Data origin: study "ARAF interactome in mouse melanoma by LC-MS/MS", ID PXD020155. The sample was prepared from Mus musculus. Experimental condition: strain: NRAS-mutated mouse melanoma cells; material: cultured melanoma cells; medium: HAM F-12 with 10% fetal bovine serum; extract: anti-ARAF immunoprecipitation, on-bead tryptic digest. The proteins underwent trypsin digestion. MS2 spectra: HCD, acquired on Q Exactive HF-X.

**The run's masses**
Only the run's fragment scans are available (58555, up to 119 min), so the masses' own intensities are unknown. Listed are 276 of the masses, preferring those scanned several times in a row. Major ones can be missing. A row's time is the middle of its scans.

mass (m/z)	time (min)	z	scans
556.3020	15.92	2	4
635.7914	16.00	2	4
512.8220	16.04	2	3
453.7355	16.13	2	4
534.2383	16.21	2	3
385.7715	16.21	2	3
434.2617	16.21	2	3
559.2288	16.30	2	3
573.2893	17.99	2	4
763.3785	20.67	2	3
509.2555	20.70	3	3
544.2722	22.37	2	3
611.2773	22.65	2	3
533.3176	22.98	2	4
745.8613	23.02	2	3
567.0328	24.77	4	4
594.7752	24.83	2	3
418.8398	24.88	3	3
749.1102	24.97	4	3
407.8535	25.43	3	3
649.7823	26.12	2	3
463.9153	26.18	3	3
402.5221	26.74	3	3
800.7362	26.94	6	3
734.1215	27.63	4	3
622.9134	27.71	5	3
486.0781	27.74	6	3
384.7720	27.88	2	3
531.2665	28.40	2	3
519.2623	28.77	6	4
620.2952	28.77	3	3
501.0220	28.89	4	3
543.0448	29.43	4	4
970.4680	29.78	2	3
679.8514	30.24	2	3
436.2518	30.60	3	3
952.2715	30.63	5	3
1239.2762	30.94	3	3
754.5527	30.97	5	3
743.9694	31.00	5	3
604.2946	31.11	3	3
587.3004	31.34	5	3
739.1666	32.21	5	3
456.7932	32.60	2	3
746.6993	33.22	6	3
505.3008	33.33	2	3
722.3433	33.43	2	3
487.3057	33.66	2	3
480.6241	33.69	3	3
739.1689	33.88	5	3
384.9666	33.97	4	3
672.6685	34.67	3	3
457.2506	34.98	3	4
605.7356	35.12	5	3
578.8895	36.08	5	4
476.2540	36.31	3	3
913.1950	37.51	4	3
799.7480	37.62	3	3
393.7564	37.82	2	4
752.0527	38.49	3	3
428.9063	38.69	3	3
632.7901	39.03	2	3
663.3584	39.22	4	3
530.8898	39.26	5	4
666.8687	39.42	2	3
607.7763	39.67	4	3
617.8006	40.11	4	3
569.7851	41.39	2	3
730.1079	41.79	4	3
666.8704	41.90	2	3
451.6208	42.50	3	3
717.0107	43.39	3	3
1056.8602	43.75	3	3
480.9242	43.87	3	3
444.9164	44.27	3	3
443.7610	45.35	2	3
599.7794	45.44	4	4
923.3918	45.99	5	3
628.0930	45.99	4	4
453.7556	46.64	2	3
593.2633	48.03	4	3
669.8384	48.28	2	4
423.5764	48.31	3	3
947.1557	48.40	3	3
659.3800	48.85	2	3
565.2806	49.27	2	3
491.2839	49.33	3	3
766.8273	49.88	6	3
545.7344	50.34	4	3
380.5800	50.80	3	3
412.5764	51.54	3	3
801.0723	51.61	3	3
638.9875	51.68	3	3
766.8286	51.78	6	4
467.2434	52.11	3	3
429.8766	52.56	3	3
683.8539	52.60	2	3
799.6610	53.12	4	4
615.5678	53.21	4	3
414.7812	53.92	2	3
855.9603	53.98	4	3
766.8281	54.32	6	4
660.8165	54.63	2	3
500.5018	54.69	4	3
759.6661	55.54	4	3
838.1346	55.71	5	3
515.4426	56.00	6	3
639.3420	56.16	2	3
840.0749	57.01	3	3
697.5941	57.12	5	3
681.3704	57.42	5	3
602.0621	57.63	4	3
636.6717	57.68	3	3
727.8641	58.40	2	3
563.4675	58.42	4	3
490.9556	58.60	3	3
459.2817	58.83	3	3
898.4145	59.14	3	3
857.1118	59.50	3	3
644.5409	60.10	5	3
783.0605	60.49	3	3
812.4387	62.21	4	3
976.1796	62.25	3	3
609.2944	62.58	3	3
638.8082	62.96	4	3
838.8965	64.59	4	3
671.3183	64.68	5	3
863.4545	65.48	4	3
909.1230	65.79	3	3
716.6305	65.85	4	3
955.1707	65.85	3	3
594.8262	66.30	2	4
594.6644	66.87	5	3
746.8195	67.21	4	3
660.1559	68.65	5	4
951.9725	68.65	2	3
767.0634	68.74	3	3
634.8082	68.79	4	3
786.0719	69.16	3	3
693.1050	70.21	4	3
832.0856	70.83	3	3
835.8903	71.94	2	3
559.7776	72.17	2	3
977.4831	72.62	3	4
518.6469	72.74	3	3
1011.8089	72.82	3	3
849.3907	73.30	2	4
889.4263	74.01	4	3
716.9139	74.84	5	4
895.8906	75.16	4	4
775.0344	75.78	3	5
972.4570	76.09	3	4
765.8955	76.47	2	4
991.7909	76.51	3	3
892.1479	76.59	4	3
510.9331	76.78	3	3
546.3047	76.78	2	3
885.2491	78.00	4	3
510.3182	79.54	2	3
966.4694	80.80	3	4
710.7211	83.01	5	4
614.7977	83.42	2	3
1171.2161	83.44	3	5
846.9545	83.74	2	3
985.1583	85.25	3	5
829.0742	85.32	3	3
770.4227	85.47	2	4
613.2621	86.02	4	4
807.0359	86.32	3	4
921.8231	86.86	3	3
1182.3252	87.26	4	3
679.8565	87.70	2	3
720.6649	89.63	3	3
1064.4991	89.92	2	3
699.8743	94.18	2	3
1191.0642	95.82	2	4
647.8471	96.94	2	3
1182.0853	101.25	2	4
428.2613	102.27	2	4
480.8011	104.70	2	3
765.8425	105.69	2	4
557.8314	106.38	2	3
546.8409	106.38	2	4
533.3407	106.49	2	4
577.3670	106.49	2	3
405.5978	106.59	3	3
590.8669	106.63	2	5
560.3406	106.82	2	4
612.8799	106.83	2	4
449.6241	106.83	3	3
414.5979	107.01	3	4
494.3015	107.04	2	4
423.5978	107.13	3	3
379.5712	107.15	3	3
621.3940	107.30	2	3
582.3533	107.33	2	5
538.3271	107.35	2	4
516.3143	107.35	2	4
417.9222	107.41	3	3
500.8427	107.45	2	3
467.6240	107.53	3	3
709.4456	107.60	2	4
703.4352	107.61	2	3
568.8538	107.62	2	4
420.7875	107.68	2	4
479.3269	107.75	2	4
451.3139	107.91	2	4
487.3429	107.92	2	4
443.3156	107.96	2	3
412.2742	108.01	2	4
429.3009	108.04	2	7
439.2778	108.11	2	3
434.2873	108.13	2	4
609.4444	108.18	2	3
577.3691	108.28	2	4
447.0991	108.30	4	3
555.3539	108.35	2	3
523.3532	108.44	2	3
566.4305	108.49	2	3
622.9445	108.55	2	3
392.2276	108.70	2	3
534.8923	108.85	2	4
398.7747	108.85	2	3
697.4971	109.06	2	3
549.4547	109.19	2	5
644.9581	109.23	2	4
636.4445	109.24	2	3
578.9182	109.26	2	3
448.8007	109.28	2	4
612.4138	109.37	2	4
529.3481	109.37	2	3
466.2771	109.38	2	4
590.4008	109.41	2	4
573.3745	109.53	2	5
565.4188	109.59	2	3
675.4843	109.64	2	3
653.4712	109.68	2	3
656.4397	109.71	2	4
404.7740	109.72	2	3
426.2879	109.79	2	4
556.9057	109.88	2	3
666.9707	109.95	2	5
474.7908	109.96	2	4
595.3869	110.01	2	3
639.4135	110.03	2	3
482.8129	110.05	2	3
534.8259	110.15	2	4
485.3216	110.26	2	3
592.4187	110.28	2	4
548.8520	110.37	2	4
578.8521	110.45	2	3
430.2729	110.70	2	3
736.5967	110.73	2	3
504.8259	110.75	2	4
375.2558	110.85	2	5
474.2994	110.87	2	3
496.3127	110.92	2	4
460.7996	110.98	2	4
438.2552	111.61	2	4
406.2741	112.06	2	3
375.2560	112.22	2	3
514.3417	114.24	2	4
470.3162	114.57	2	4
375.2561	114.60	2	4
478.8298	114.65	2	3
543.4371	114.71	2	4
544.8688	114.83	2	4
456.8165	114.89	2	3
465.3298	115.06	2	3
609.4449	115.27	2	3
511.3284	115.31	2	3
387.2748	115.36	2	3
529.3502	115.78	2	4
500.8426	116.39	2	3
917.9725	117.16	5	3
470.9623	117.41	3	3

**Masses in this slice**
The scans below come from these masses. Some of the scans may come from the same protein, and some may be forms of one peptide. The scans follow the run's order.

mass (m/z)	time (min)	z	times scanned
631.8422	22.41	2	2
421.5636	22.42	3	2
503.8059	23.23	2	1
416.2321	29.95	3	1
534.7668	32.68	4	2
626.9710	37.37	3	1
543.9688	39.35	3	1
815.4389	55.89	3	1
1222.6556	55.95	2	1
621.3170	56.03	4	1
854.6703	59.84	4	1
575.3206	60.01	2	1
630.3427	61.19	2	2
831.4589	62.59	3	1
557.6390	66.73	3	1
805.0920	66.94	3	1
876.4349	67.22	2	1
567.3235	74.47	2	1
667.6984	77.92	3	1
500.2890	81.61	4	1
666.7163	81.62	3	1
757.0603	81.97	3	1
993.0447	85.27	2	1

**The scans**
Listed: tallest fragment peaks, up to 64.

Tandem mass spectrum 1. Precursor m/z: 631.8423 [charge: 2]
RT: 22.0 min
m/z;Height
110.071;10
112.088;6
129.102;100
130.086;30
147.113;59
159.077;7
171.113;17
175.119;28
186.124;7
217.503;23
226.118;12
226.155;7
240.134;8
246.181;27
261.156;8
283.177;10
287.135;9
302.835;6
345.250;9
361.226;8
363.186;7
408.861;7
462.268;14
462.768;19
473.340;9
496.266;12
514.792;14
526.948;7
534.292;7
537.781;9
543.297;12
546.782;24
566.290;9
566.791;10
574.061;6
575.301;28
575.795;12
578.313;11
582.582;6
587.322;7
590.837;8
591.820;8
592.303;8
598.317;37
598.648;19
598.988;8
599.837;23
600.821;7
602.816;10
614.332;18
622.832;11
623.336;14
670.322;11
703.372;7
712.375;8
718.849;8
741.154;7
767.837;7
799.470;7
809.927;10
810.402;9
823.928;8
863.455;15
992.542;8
Ions assigned: 129.102: y(1)-H2O | 130.086: y(1)-NH3 | 147.113: y(1) | 171.113: b(2) | 246.181: y(2) | 287.135: internal GTGA | 345.250: y(3) | 473.340: y(4) | 496.266: y(9)++ | 514.792: y(10)-CH4SO++ | 537.781: y(10)-H2O++ | 543.297: y(11)-CH4SO++ | 546.782: y(10)++ | 566.290: y(11)-H2O++ | 566.791: y(11)-NH3++ | 575.301: y(11)++ | 622.832: p-H2O++ | 623.336: p-NH3++ | 799.470: y(7)-CH4SO | 863.455: y(7)
Leading candidate: LGTGANM[Oxidation]EKVVK (confidence 99%)
Source protein: HECT domain E3 ubiquitin protein ligase 4 (Hectd4, E9Q2E4)

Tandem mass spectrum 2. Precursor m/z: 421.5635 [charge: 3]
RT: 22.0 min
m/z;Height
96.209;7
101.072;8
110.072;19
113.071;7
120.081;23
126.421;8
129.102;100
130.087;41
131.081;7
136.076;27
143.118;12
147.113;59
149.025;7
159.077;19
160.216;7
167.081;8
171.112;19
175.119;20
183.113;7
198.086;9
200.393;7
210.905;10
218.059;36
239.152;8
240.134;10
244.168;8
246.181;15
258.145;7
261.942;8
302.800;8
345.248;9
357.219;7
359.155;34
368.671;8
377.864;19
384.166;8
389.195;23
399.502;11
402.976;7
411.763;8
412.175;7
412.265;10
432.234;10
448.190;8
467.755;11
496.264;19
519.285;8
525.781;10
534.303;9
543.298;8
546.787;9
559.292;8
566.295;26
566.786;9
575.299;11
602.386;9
The same neutral mass as scan 1, in a different charge state and at about the same time. Recurring here: that scan's b(2), y(1), y(2), y(3), y(9)++, y(10)++ and y(11)++.
Ions assigned: 129.102: y(1)-H2O | 130.087: y(1)-NH3 | 143.118: a(2) | 147.113: y(1) | 171.112: b(2) | 244.168: a(3) | 246.181: y(2) | 345.248: y(3) | 432.234: y(7)++ | 467.755: y(8)++ | 496.264: y(9)++ | 543.298: y(11)-CH4SO++ | 546.787: y(10)++ | 566.295: y(11)-H2O++ | 566.786: y(11)-NH3++ | 575.299: y(11)++ | 602.386: y(5)
Leading candidate: LGTGANM[Oxidation]EKVVK (confidence 99%)
Source protein: HECT domain E3 ubiquitin protein ligase 4 (Hectd4, E9Q2E4)

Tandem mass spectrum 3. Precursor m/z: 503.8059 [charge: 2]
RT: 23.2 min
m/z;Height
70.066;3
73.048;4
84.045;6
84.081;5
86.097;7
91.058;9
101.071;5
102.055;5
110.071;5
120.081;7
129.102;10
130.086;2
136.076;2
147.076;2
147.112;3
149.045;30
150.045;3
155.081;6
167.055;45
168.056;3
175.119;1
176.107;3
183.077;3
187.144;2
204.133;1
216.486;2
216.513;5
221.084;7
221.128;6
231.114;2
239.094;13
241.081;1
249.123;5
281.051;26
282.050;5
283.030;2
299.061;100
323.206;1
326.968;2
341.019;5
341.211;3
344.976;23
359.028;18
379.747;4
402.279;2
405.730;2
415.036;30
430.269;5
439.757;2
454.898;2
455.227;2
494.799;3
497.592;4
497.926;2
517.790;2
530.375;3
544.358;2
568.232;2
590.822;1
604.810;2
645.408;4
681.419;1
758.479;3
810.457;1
Ions assigned: 84.081: imm(K-NH3) | 86.097: imm(L/I) | 120.081: imm(F) | 129.102: y(1)-H2O | 130.086: y(1)-NH3 | 147.112: y(1) | 221.128: a(2) | 231.114: b(2)-H2O | 249.123: b(2) | 323.206: y(5)++ | 379.747: y(6)++ | 402.279: y(3) | 430.269: y(7)++ | 494.799: p-H2O++ | 530.375: y(4) | 645.408: y(5) | 758.479: y(6)
Leading candidate: FTIDKVRK (confidence 90%)
Source protein: HECT domain E3 ubiquitin protein ligase 4 (Hectd4, E9Q2E4)

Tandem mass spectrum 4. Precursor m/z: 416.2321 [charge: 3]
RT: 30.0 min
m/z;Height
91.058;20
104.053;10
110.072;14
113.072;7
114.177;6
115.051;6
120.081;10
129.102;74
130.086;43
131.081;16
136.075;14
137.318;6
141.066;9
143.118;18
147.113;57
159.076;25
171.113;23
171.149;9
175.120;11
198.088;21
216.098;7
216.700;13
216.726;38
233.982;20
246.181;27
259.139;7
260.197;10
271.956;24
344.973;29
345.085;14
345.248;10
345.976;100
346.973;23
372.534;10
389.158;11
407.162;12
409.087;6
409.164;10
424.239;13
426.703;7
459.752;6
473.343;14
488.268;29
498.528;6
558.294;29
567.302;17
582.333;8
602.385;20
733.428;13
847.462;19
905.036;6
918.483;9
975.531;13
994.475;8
Relative to scan 2, the neutral mass is about 15.99 Da lighter. The peaks in common include scan 2's b(2), y(1), y(2), y(3) and y(5). Moved by the same mass, divided by the ion's charge: that scan's y(7)++ to 424.239, y(8)++ to 459.752, y(9)++ to 488.268, y(11)++ to 567.302.
Ions assigned: 104.053: imm(M) | 129.102: y(1)-H2O | 130.086: y(1)-NH3 | 143.118: a(2) | 147.113: y(1) | 171.113: b(2) | 198.088: internal GTG-H2O | 216.098: internal GTG | 246.181: y(2) | 345.248: y(3) | 424.239: y(7)++ | 459.752: y(8)++ | 473.343: y(4) | 488.268: y(9)++ | 558.294: y(11)-H2O++ | 567.302: y(11)++ | 602.385: y(5) | 733.428: y(6) | 847.462: y(7) | 975.531: y(9)
Leading candidate: LGTGANMEKVVK (confidence 99%)
Source protein: HECT domain E3 ubiquitin protein ligase 4 (Hectd4, E9Q2E4)

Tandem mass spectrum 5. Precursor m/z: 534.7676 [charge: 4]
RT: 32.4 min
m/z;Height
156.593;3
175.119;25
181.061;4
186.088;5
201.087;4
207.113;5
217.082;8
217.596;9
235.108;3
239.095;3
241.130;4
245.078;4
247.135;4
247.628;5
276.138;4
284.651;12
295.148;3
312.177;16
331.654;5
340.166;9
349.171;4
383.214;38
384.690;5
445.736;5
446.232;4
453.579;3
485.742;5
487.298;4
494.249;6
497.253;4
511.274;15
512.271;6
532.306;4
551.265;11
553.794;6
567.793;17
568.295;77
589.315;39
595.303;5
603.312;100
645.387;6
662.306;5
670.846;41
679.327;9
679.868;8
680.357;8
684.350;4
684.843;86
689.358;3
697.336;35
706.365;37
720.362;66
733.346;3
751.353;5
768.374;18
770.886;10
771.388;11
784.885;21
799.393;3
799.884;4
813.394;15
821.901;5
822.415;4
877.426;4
Ions assigned: 156.593: y(2)++ | 175.119: y(1) | 186.088: internal AN | 201.087: internal AE | 207.113: internal AY-CO | 235.108: internal AY | 241.130: b(2)-NH3 | 247.628: y(4)-NH3++ | 276.138: y(5)-NH3++ | 284.651: y(5)++ | 295.148: y(2)-NH3 | 312.177: y(2) | 340.166: y(6)-H2O++ | 349.171: y(6)++ | 383.214: y(3) | 384.690: y(7)++ | 445.736: b(8)++ | 485.742: b(9)-NH3++ | 494.249: y(4)-NH3 | 497.253: y(13)+++ | 511.274: y(4) | 551.265: y(5)-NH3 | 567.793: b(10)++ | 568.295: y(5) | 603.312: b(11)++ | 679.327: y(6)-H2O | 684.843: b(12)++ | 697.336: y(6) | 720.362: b(13)++ | 751.353: y(7)-NH3 | 768.374: y(7) | 784.885: b(14)++ | 813.394: b(15)++ | 877.426: b(16)++
Leading candidate: TRANFGSRPFAYAEGQAHR (confidence 99%)
Source protein: HECT domain E3 ubiquitin protein ligase 4 (Hectd4, E9Q2E4)

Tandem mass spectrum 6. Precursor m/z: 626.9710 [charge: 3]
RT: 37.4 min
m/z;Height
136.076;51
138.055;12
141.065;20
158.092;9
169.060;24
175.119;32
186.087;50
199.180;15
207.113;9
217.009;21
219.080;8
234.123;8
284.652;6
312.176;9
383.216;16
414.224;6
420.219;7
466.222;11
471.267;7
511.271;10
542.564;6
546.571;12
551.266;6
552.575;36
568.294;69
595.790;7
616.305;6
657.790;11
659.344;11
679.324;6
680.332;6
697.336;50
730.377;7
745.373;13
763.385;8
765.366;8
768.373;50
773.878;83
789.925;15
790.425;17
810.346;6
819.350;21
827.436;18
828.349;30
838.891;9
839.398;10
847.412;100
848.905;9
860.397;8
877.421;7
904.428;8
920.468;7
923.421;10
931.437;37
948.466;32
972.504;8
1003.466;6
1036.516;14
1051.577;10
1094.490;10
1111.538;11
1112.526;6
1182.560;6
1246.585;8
Against scan 5, this peptide measures about 257.15 Da lighter. Shared peaks include scan 5's y(1), y(2), y(3), y(4), y(5), y(5)++, y(6) and y(7).
Ions assigned: 136.076: imm(Y) | 158.092: a(2) | 169.060: b(2)-NH3 | 175.119: y(1) | 186.087: b(2) | 284.652: y(5)++ | 312.176: y(2) | 383.216: y(3) | 466.222: y(8)++ | 511.271: y(4) | 551.266: y(5)-NH3 | 568.294: y(5) | 679.324: y(6)-H2O | 697.336: y(6) | 730.377: b(7) | 745.373: y(13)++ | 765.366: y(14)-NH3++ | 768.373: y(7) | 773.878: y(14)++ | 838.891: y(15)-NH3++ | 839.398: y(15)-NH3++ isotope | 847.412: y(15)++ | 860.397: b(8)-NH3 | 877.421: b(8) | 904.428: y(16)++ | 920.468: a(9) | 931.437: y(8) | 948.466: b(9) | 1094.490: b(10)-NH3 | 1111.538: b(10) | 1182.560: b(11) | 1246.585: y(11)
Leading candidate: ANFGSRPFAYAEGQAHR (confidence 99%)
Source protein: HECT domain E3 ubiquitin protein ligase 4 (Hectd4, E9Q2E4)

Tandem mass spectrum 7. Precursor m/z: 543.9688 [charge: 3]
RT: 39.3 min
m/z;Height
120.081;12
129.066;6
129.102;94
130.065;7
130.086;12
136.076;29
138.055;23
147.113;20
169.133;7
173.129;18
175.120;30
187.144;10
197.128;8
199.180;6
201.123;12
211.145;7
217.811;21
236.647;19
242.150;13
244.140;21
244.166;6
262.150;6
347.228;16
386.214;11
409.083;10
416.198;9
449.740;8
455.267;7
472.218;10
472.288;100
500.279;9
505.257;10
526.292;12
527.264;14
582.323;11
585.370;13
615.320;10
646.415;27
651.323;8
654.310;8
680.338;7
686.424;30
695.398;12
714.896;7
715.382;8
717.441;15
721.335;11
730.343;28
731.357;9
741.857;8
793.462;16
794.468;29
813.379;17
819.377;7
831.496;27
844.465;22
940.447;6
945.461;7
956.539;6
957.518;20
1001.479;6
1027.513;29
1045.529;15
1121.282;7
Ions assigned: 175.120: y(1) | 236.647: y(4)++ | 244.140: y(2)-H2O | 262.150: y(2) | 416.198: b(8)++ | 455.267: y(4)-NH3 | 472.288: y(4) | 527.264: b(5)-NH3 | 585.370: y(5) | 615.320: b(6) | 686.424: y(6) | 730.343: b(7) | 813.379: b(8)-H2O | 1027.513: b(10)-H2O | 1045.529: b(10)
Leading candidate: RTSQAADTLTIPLSR (confidence 99%)
Source protein: HECT domain E3 ubiquitin protein ligase 4 (Hectd4, E9Q2E4)

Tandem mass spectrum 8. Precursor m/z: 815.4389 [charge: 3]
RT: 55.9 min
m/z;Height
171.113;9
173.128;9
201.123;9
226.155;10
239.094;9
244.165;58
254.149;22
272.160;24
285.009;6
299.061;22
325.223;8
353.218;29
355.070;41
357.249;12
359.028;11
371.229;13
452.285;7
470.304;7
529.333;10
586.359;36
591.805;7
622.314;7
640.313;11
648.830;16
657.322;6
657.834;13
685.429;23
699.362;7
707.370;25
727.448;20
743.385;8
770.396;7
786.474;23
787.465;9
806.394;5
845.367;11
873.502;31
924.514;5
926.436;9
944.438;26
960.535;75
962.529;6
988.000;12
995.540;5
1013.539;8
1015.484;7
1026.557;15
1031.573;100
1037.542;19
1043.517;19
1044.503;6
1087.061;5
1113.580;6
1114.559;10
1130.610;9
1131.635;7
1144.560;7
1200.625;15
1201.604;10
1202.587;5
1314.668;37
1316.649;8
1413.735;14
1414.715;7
Ions assigned: 171.113: b(2) | 173.128: internal TV-CO | 201.123: internal TV | 226.155: y(2)-H2O | 244.165: y(2) | 254.149: b(3)-H2O | 272.160: b(3) | 353.218: b(4)-H2O | 357.249: y(3) | 371.229: b(4) | 452.285: b(5)-H2O | 470.304: b(5) | 529.333: y(5) | 586.359: y(6) | 591.805: b(12)-H2O++ | 648.830: b(13)-H2O++ | 657.834: b(13)++ | 685.429: y(7) | 707.370: b(14)++ | 727.448: b(7) | 786.474: y(8) | 873.502: y(9) | 960.535: y(10) | 988.000: y(20)++ | 1026.557: b(10) | 1031.573: y(11) | 1037.542: y(21)++ | 1087.061: y(22)++ | 1113.580: b(11) | 1200.625: b(12) | 1314.668: b(13) | 1413.735: b(14)
Leading candidate: GLTVVTRSPDSSNVASSTVGTALPK (confidence 99%)
Source protein: HECT domain E3 ubiquitin protein ligase 4 (Hectd4, E9Q2E4)

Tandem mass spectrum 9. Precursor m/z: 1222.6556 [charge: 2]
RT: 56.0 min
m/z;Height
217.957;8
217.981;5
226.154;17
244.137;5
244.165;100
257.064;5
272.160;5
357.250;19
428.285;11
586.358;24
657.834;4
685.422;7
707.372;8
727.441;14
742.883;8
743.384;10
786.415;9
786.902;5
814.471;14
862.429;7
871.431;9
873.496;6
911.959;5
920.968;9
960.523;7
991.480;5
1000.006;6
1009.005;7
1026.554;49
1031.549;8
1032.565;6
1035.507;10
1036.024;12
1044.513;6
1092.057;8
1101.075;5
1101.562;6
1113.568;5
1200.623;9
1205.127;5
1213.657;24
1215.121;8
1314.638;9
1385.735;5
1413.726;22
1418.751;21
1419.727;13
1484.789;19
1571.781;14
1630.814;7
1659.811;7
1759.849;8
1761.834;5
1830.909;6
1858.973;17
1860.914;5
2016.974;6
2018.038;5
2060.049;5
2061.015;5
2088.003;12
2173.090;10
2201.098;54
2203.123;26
Same neutral mass as scan 8, at another charge and at about the same time. Shared peaks include scan 8's b(14), b(14)++, y(2), y(3), y(6), y(7), y(9) and y(10).
Ions assigned: 226.154: y(2)-H2O | 244.165: y(2) | 272.160: b(3) | 357.250: y(3) | 428.285: y(4) | 586.358: y(6) | 657.834: b(13)++ | 685.422: y(7) | 707.372: b(14)++ | 727.441: b(7) | 742.883: b(15)++ | 743.384: b(15)++ isotope | 786.415: b(16)++ | 814.471: b(8) | 871.431: b(18)-H2O++ | 873.496: y(9) | 920.968: b(19)-H2O++ | 960.523: y(10) | 1000.006: b(21)-H2O++ | 1009.005: b(21)++ | 1026.554: b(10) | 1035.507: b(22)-H2O++ | 1036.024: b(22)-NH3++ | 1044.513: b(22)++ | 1092.057: b(23)-H2O++ | 1101.075: b(23)++ | 1113.568: b(11) | 1200.623: b(12) | 1213.657: p-H2O++ | 1385.735: a(14) | 1413.726: b(14) | 1418.751: y(15) | 1484.789: b(15) | 1571.781: b(16) | 1630.814: y(17) | 1759.849: b(18) | 1858.973: b(19) | 2201.098: b(23)
Leading candidate: GLTVVTRSPDSSNVASSTVGTALPK (confidence 99%)
Source protein: HECT domain E3 ubiquitin protein ligase 4 (Hectd4, E9Q2E4)

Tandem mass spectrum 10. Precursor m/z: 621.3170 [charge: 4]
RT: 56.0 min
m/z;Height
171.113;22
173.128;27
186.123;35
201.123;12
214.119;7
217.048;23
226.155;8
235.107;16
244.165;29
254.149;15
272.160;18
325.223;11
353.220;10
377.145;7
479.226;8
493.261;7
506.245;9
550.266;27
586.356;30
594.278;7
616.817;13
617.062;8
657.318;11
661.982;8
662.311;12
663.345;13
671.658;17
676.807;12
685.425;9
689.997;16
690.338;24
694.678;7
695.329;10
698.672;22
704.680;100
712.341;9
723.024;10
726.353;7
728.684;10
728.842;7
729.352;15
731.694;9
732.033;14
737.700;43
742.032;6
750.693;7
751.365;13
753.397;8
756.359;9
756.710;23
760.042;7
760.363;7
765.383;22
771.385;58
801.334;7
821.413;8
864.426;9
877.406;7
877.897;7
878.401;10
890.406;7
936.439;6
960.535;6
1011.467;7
Ions assigned: 171.113: b(2) | 173.128: internal TV-CO | 186.123: internal NV-CO | 201.123: internal TV | 214.119: internal NV | 226.155: y(2)-H2O | 244.165: y(2) | 254.149: b(3)-H2O | 272.160: b(3) | 353.220: b(4)-H2O | 586.356: y(6) | 616.817: p-H2O++++ | 617.062: p-NH3++++ | 671.658: y(20)+++ | 676.807: b(13)++ | 685.425: y(7) | 704.680: y(21)+++ | 737.700: y(22)+++ | 771.385: y(23)+++ | 878.401: y(18)++ | 890.406: b(18)-H2O++ | 960.535: y(10)
Leading candidate: GLTVVTRSPDSSNVASSTVGTALPK with a calcium ion in place of two protons (+37.947 Da) (unlocalised) (confidence 40%); anything else (confidence 60%)
Source protein: HECT domain E3 ubiquitin protein ligase 4 (Hectd4, E9Q2E4), if the peptide is right

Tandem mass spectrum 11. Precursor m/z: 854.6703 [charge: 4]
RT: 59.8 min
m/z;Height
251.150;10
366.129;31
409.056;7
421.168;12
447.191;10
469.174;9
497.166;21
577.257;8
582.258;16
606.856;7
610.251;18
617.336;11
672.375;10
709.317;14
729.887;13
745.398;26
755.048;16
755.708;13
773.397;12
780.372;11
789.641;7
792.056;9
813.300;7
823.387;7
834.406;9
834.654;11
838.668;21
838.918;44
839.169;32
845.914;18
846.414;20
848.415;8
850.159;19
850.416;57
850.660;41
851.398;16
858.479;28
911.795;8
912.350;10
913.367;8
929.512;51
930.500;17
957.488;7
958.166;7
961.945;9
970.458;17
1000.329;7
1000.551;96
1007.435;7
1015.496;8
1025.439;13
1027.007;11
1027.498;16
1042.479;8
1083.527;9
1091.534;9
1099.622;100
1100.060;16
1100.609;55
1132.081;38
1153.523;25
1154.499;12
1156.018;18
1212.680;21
Ions assigned: 577.257: b(10)++ | 755.048: y(21)+++ | 813.300: b(7) | 838.668: p-CH4SO++++ | 838.918: p-CH4SO++++ isotope | 839.169: p-CH4SO++++ 2nd isotope | 850.159: p-H2O++++ | 850.416: p-NH3++++ | 850.660: p-NH3++++ isotope | 961.945: y(18)-NH3++ | 970.458: y(18)++ | 1007.435: b(9)-H2O | 1025.439: b(9) | 1027.007: y(19)++ | 1132.081: y(21)++ | 1153.523: b(10)
Leading candidate: EDQSSHEVLQPLLSSSEGRPFRLGTGANM[Oxidation]EK (confidence 60%); anything else (confidence 40%)
Source protein: HECT domain E3 ubiquitin protein ligase 4 (Hectd4, E9Q2E4), if the peptide is right
Likely co-fragmented peptide: YSDMIVAAIQAEKNR (2+, m/z 854.94): 366.129: b(3) | 497.166: b(4) | 610.251: b(5) | 617.336: y(5) | 709.317: b(6) | 745.398: y(6) | 851.398: b(8) | 858.479: y(7) | 929.512: y(8) | 1000.551: y(9) | 1099.622: y(10)

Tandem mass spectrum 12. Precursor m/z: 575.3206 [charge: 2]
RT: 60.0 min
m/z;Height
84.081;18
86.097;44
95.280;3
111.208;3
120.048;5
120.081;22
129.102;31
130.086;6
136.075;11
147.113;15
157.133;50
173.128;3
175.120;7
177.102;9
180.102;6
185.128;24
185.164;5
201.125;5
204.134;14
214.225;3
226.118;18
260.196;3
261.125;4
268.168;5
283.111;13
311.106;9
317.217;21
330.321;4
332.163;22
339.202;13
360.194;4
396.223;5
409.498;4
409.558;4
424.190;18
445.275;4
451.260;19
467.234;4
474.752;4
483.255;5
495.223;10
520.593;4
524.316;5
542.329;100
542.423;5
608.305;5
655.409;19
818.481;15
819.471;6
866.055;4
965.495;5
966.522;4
Ions assigned: 84.081: imm(K-NH3) | 86.097: imm(L/I) | 129.102: y(1)-H2O | 130.086: y(1)-NH3 | 136.075: imm(Y) | 147.113: y(1) | 157.133: a(2) | 185.128: b(2) | 204.134: y(2) | 226.118: internal PQ | 261.125: internal LM[Oxidation] | 283.111: internal M[Oxidation]Y-CO | 311.106: internal M[Oxidation]Y | 317.217: y(3) | 332.163: b(3) | 339.202: internal IPQ | 396.223: internal PQLG | 424.190: internal LM[Oxidation]Y | 445.275: y(4) | 451.260: y(8)-CH4SO++ | 467.234: a(4) | 474.752: y(8)-NH3++ | 483.255: y(8)++ | 495.223: b(4) | 542.329: y(5) | 608.305: b(5) | 655.409: y(6) | 818.481: y(7) | 965.495: y(8)
Leading candidate: ALM[Oxidation]YIPQLGK (confidence 99%)
Source protein: HECT domain E3 ubiquitin protein ligase 4 (Hectd4, E9Q2E4)

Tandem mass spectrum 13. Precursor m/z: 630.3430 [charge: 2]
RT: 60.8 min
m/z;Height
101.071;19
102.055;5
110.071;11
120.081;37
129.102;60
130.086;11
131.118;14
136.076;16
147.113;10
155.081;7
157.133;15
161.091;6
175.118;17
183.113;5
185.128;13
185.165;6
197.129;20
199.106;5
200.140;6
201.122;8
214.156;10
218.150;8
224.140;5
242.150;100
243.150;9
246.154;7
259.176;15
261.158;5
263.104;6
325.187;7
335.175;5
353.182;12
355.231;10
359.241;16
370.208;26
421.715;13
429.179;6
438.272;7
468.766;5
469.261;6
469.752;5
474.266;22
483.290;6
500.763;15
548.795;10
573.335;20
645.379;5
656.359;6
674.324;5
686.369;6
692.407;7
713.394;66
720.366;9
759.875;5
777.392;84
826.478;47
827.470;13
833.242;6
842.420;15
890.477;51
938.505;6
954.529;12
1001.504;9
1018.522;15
Ions assigned: 101.071: a(2) | 157.133: internal AL-CO | 175.118: y(1) | 185.128: internal AL | 214.156: a(3) | 224.140: b(3)-H2O | 242.150: b(3) | 246.154: y(2) | 353.182: b(4)-NH3 | 355.231: internal LQL | 359.241: y(3) | 370.208: b(4) | 474.266: y(4) | 483.290: b(5) | 500.763: y(9)-H2O++ | 573.335: y(5) | 713.394: y(7)-CH4SO | 720.366: y(6) | 777.392: y(7) | 826.478: y(8)-CH4SO | 890.477: y(8) | 954.529: y(9)-CH4SO | 1001.504: y(9)-NH3 | 1018.522: y(9)
Leading candidate: GALQLGM[Oxidation]VDIAR (confidence 99%)
Source protein: HECT domain E3 ubiquitin protein ligase 4 (Hectd4, E9Q2E4)

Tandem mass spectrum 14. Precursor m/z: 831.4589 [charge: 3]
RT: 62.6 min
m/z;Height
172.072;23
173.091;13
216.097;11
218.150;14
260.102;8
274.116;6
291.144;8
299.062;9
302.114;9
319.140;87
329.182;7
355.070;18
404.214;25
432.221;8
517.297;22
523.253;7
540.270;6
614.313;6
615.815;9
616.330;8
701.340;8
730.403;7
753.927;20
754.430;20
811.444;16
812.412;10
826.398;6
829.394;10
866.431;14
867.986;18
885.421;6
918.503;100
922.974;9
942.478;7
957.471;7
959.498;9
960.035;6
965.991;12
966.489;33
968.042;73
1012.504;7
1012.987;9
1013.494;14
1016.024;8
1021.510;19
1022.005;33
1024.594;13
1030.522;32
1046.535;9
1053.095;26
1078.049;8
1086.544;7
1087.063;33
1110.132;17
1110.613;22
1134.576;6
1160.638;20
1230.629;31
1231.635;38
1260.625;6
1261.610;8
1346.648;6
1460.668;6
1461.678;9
Ions assigned: 173.091: b(2) | 329.182: internal TNL | 540.270: b(6)-H2O | 753.927: y(12)++ | 754.430: y(12)++ isotope | 811.444: y(13)++ | 867.986: y(14)++ | 918.503: y(15)++ | 968.042: y(16)++ | 1024.594: y(17)++ | 1046.535: b(19)++ | 1053.095: y(18)++ | 1110.132: y(19)++ | 1160.638: y(20)++
Leading candidate: TATNGLVTLDNTNLQIHRELLR (confidence 90%)
Source protein: HECT domain E3 ubiquitin protein ligase 4 (Hectd4, E9Q2E4)

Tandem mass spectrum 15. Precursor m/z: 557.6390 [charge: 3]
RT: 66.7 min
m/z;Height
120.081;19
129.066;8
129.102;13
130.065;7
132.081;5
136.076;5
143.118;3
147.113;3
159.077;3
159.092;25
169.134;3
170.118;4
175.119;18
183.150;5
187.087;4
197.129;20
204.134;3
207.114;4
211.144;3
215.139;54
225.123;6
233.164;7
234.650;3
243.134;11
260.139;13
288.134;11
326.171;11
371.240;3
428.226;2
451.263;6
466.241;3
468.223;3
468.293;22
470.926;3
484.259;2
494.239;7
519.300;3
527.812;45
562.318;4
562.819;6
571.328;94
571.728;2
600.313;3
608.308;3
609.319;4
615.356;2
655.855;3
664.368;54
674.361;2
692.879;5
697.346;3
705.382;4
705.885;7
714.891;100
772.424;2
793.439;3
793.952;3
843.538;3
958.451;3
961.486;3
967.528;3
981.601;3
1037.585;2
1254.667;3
Ions assigned: 120.081: imm(F) | 159.092: imm(W) | 169.134: internal PV-CO | 175.119: y(1) | 197.129: internal PV | 215.139: a(2) | 225.123: b(2)-H2O | 234.650: y(4)++ | 243.134: b(2) | 260.139: internal TW-CO | 288.134: internal TW | 326.171: b(3)-H2O | 371.240: y(3) | 428.226: internal SPSR | 451.263: y(4)-NH3 | 468.293: y(4) | 519.300: y(9)-NH3++ | 527.812: y(9)++ | 562.318: y(10)-H2O++ | 562.819: y(10)-NH3++ | 571.328: y(10)++ | 615.356: y(5) | 655.855: y(11)-NH3++ | 664.368: y(11)++ | 705.885: y(12)-H2O++ | 714.891: y(12)++ | 1037.585: y(9)-NH3
Leading candidate: EITWSPSRVFPPVR (confidence 99%)
Source protein: HECT domain E3 ubiquitin protein ligase 4 (Hectd4, E9Q2E4)

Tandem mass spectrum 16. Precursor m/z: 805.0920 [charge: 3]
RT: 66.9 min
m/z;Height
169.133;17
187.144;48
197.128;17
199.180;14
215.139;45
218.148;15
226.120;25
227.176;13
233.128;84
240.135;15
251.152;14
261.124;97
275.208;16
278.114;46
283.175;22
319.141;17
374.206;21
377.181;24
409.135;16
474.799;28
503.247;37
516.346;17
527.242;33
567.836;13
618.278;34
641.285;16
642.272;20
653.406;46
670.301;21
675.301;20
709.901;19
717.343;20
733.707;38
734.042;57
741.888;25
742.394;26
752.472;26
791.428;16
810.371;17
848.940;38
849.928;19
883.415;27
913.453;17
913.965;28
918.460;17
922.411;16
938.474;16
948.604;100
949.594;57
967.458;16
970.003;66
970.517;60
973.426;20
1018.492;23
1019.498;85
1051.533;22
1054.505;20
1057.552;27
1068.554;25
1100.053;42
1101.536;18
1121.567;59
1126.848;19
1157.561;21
Ions assigned: 187.144: a(2) | 197.128: b(2)-H2O | 215.139: b(2) | 275.208: y(2) | 374.206: internal PYL | 474.799: y(8)++ | 503.247: internal PYLE | 516.346: y(4) | 567.836: y(9)++ | 653.406: y(5) | 717.343: internal PYLEDV | 733.707: y(19)+++ | 734.042: y(19)+++ isotope | 741.888: y(13)++ | 742.394: y(13)++ isotope | 752.472: y(6) | 791.428: y(14)++ | 848.940: y(15)++ | 913.453: y(16)++ | 948.604: y(8) | 970.003: y(17)++ | 1018.492: b(9) | 1051.533: y(18)++ | 1100.053: y(19)++
Leading candidate: LTPYLEDVSGGM[Oxidation]WPVVHIQKK (confidence 99%)
Source protein: HECT domain E3 ubiquitin protein ligase 4 (Hectd4, E9Q2E4)

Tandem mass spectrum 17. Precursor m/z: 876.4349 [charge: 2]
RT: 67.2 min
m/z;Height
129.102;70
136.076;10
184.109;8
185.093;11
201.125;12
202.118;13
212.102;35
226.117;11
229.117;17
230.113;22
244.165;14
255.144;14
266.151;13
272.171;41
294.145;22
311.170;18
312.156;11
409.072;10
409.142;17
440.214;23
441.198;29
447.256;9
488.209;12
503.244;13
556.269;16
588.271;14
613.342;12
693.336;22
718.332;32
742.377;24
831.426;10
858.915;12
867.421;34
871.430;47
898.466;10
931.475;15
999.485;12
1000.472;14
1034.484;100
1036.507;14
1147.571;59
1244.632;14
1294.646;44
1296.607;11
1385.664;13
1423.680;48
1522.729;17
Ions assigned: 136.076: imm(Y) | 202.118: a(2) | 212.102: b(2)-H2O | 229.117: internal VE | 230.113: b(2) | 255.144: y(2)-NH3 | 272.171: y(2) | 311.170: b(3)-H2O | 312.156: b(3)-NH3 | 440.214: b(4)-H2O | 441.198: b(4)-NH3 | 588.271: b(5)-NH3 | 613.342: y(6) | 742.377: y(7) | 867.421: p-H2O++ | 871.430: y(8) | 1034.484: y(9) | 1147.571: y(10) | 1294.646: y(11) | 1423.680: y(12) | 1522.729: y(13)
Leading candidate: QTVEFLYEENGGIPR (confidence 99%)
Source protein: HECT domain E3 ubiquitin protein ligase 4 (Hectd4, E9Q2E4)

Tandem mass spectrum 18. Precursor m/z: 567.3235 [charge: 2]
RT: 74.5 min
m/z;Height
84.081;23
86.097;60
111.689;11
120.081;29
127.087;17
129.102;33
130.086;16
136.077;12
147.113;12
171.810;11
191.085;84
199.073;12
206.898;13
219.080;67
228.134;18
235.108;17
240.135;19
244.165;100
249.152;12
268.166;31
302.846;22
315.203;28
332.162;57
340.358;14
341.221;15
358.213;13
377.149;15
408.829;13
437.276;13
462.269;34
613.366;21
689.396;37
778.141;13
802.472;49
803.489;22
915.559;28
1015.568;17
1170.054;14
Ions assigned: 84.081: imm(K-NH3) | 86.097: imm(L/I) | 120.081: imm(F) | 129.102: y(1)-H2O | 130.086: y(1)-NH3 | 147.113: y(1) | 191.085: a(2) | 219.080: b(2) | 228.134: internal LN | 244.165: y(2) | 268.166: b(3)-CH4SO | 315.203: y(3) | 332.162: b(3) | 462.269: y(4) | 689.396: y(6) | 802.472: y(7) | 915.559: y(8)
Leading candidate: M[Oxidation]ALLNIFAPK (confidence 99%)
Source protein: HECT domain E3 ubiquitin protein ligase 4 (Hectd4, E9Q2E4)

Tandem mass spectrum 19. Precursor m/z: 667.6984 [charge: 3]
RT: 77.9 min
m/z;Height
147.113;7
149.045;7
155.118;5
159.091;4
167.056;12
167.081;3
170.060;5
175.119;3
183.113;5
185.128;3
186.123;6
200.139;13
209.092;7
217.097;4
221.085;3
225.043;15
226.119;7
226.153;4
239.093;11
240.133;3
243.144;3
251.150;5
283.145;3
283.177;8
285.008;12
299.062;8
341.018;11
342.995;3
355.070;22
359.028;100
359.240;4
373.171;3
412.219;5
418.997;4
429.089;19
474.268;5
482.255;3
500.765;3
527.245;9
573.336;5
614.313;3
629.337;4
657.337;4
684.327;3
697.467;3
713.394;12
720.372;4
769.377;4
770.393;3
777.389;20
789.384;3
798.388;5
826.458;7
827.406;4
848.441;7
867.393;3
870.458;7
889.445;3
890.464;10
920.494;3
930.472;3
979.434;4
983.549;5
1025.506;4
Compared with scan 13, this peptide measures about 741.40 Da heavier. The peaks in common include that scan's y(1), y(3), y(4), y(5), y(6), y(7) and y(8). Shifted by that mass: scan 13's b(3) to 983.549 (b(10) here).
Ions assigned: 175.119: y(1) | 240.133: b(3)-H2O | 359.240: y(3) | 373.171: b(4) | 474.268: y(4) | 500.765: y(9)-H2O++ | 573.336: y(5) | 614.313: b(6) | 713.394: y(7)-CH4SO | 720.372: y(6) | 777.389: y(7) | 870.458: b(9) | 890.464: y(8) | 920.494: y(17)-NH3++ | 983.549: b(10)
Leading candidate: SGLDQIKGALQLGM[Oxidation]VDIAR (confidence 99%)
Source protein: HECT domain E3 ubiquitin protein ligase 4 (Hectd4, E9Q2E4)

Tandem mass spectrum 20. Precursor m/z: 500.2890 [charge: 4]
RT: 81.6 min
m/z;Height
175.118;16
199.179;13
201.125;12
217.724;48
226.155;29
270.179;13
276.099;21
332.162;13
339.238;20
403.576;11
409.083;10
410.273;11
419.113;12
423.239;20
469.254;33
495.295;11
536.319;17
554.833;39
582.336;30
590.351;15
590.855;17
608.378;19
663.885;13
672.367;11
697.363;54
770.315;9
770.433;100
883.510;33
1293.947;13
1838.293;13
Ions assigned: 175.118: y(1) | 226.155: internal PK | 332.162: b(3) | 339.238: internal PKL | 410.273: internal APKL | 423.239: y(3) | 536.319: y(4) | 554.833: y(9)++ | 590.351: y(10)++ | 590.855: y(10)++ isotope | 608.378: b(6)-CH4SO | 663.885: y(11)++ | 672.367: b(6) | 770.433: y(6) | 883.510: y(7)
Leading candidate: M[Oxidation]ALLNIFAPKLPHLFTR (confidence 99%)
Source protein: HECT domain E3 ubiquitin protein ligase 4 (Hectd4, E9Q2E4)

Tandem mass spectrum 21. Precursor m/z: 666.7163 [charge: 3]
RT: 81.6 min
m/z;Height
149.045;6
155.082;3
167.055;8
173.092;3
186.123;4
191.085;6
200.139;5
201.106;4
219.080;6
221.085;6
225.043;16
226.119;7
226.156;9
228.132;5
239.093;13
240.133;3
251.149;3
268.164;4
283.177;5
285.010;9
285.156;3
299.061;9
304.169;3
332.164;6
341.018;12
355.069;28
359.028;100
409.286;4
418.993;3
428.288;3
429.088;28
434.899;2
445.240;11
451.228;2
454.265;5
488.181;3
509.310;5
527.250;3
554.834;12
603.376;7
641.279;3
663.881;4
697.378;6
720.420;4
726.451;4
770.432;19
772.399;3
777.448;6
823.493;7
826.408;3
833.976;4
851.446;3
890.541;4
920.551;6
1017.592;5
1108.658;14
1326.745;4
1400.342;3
The same neutral mass as scan 20, at another charge and at about the same time. The peaks in common include scan 20's b(3), y(6), y(9)++ and y(11)++.
Ions assigned: 155.082: b(2)-CH4SO | 191.085: a(2) | 219.080: b(2) | 268.164: b(3)-CH4SO | 304.169: a(3) | 332.164: b(3) | 445.240: b(4) | 554.834: y(9)++ | 663.881: y(11)++ | 720.420: y(12)++ | 770.432: y(6) | 777.448: y(13)++ | 890.541: y(15)++ | 1108.658: y(9) | 1326.745: y(11)
Leading candidate: M[Oxidation]ALLNIFAPKLPHLFTR (confidence 90%)
Source protein: HECT domain E3 ubiquitin protein ligase 4 (Hectd4, E9Q2E4)

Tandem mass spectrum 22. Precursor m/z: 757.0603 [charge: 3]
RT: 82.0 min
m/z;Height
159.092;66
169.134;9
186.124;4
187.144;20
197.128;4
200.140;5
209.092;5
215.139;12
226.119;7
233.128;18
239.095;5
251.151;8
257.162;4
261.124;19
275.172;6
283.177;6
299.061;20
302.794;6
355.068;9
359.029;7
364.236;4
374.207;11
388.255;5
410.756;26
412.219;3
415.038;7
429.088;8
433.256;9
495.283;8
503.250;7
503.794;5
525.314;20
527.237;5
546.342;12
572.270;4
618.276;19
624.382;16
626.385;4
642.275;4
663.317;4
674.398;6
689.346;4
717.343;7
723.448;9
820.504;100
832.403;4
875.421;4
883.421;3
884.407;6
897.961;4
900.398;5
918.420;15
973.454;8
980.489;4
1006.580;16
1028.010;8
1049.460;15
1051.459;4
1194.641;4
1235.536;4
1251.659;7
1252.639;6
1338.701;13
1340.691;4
Relative to scan 16, the neutral mass is about 144.10 Da lighter. The peaks in common include scan 16's b(2). Moved by the same mass, divided by the ion's charge: scan 16's y(17)++ to 897.961 (y(16)++ here), y(19)++ to 1028.010 (y(18)++ here).
Ions assigned: 159.092: imm(W) | 187.144: a(2) | 197.128: b(2)-H2O | 215.139: b(2) | 233.128: internal PY-CO | 251.151: internal HI | 257.162: y(2)-H2O | 261.124: internal PY | 275.172: y(2) | 374.207: internal PYL | 388.255: y(3) | 410.756: y(7)++ | 433.256: internal PVVH | 495.283: y(8)-NH3++ | 503.250: internal PYLE | 503.794: y(8)++ | 525.314: y(4) | 546.342: internal PVVHI | 618.276: internal PYLED | 624.382: y(5) | 674.398: internal PVVHIQ | 717.343: internal PYLEDV | 723.448: y(6) | 820.504: y(7) | 832.403: b(7) | 897.961: y(16)++ | 1006.580: y(8) | 1028.010: y(18)++ | 1194.641: y(10) | 1251.659: y(11) | 1338.701: y(12)
Leading candidate: LTPYLEDVSGGMWPVVHIQK (confidence 99%)
Source protein: HECT domain E3 ubiquitin protein ligase 4 (Hectd4, E9Q2E4)

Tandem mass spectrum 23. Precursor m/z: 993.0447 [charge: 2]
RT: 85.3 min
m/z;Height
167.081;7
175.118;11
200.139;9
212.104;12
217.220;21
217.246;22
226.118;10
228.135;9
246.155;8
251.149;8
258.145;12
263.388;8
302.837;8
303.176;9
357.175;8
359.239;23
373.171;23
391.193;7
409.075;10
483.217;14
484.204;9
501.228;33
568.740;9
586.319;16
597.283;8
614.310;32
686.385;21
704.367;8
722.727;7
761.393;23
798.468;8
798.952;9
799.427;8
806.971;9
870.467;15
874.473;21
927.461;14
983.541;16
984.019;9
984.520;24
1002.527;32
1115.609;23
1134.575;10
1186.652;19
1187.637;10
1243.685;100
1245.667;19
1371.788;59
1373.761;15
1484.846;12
Against scan 19, this peptide measures about 16.00 Da lighter. The peaks in common include that scan's b(4), b(6), b(9), b(10), y(1) and y(3). Shifted by that mass: scan 19's y(6) to 704.367, y(7) to 761.393, y(8) to 874.473.
Ions assigned: 175.118: y(1) | 246.155: y(2) | 258.145: b(3) | 357.175: internal LDQ | 359.239: y(3) | 373.171: b(4) | 483.217: b(5)-H2O | 484.204: b(5)-NH3 | 501.228: b(5) | 586.319: a(6) | 597.283: b(6)-NH3 | 614.310: b(6) | 686.385: y(13)++ | 704.367: y(6) | 761.393: y(7) | 799.427: b(8) | 806.971: y(15)++ | 870.467: b(9) | 874.473: y(8) | 983.541: b(10) | 984.019: p-H2O++ | 984.520: p-NH3++ | 1002.527: y(9) | 1115.609: y(10) | 1186.652: y(11) | 1243.685: y(12) | 1371.788: y(13) | 1484.846: y(14)
Leading candidate: SGLDQIKGALQLGMVDIAR (confidence 99%)
Source protein: HECT domain E3 ubiquitin protein ligase 4 (Hectd4, E9Q2E4)

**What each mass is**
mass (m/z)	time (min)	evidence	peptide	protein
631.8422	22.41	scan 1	LGTGANM[Oxidation]EKVVK	Hectd4
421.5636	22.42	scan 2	LGTGANM[Oxidation]EKVVK	Hectd4
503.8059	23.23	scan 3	FTIDKVRK	Hectd4
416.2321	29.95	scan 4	LGTGANMEKVVK	Hectd4
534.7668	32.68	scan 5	TRANFGSRPFAYAEGQAHR	Hectd4
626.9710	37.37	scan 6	ANFGSRPFAYAEGQAHR	Hectd4
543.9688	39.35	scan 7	RTSQAADTLTIPLSR	Hectd4
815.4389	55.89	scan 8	GLTVVTRSPDSSNVASSTVGTALPK	Hectd4
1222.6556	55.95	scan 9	GLTVVTRSPDSSNVASSTVGTALPK	Hectd4
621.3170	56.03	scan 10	GLTVVTRSPDSSNVASSTVGTALPK plus a calcium ion in place of two protons (+37.947 Da), site not determined (only a guess)	Hectd4, if the peptide is right
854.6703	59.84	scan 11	EDQSSHEVLQPLLSSSEGRPFRLGTGANM[Oxidation]EK (uncertain)	Hectd4, if the peptide is right
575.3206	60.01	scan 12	ALM[Oxidation]YIPQLGK	Hectd4
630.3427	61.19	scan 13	GALQLGM[Oxidation]VDIAR	Hectd4
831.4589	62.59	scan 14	TATNGLVTLDNTNLQIHRELLR	Hectd4
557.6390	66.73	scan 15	EITWSPSRVFPPVR	Hectd4
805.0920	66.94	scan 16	LTPYLEDVSGGM[Oxidation]WPVVHIQKK	Hectd4
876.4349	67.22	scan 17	QTVEFLYEENGGIPR	Hectd4
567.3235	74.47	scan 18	M[Oxidation]ALLNIFAPK	Hectd4
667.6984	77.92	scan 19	SGLDQIKGALQLGM[Oxidation]VDIAR	Hectd4
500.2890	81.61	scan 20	M[Oxidation]ALLNIFAPKLPHLFTR	Hectd4
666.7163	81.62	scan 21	M[Oxidation]ALLNIFAPKLPHLFTR	Hectd4
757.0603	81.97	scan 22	LTPYLEDVSGGMWPVVHIQK	Hectd4
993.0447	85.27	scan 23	SGLDQIKGALQLGMVDIAR	Hectd4

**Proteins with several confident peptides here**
- Scans 1, 2, 3, 4, 5, 6, 7, 8, 9, 12, 13, 14, 15, 16, 17, 18, 19, 20, 21, 22 and 23: 16 peptides of HECT domain E3 ubiquitin protein ligase 4 (Hectd4, E9Q2E4). These scans cover residues 1982-1993, 2118-2127, 2208-2222, 2362-2375, 2524-2544, 2548-2566, 2700-2733, 2750-2782, 2840-2861 and 2873-2889 of its 4418 residues. Scans 10 and 11 may belong here too.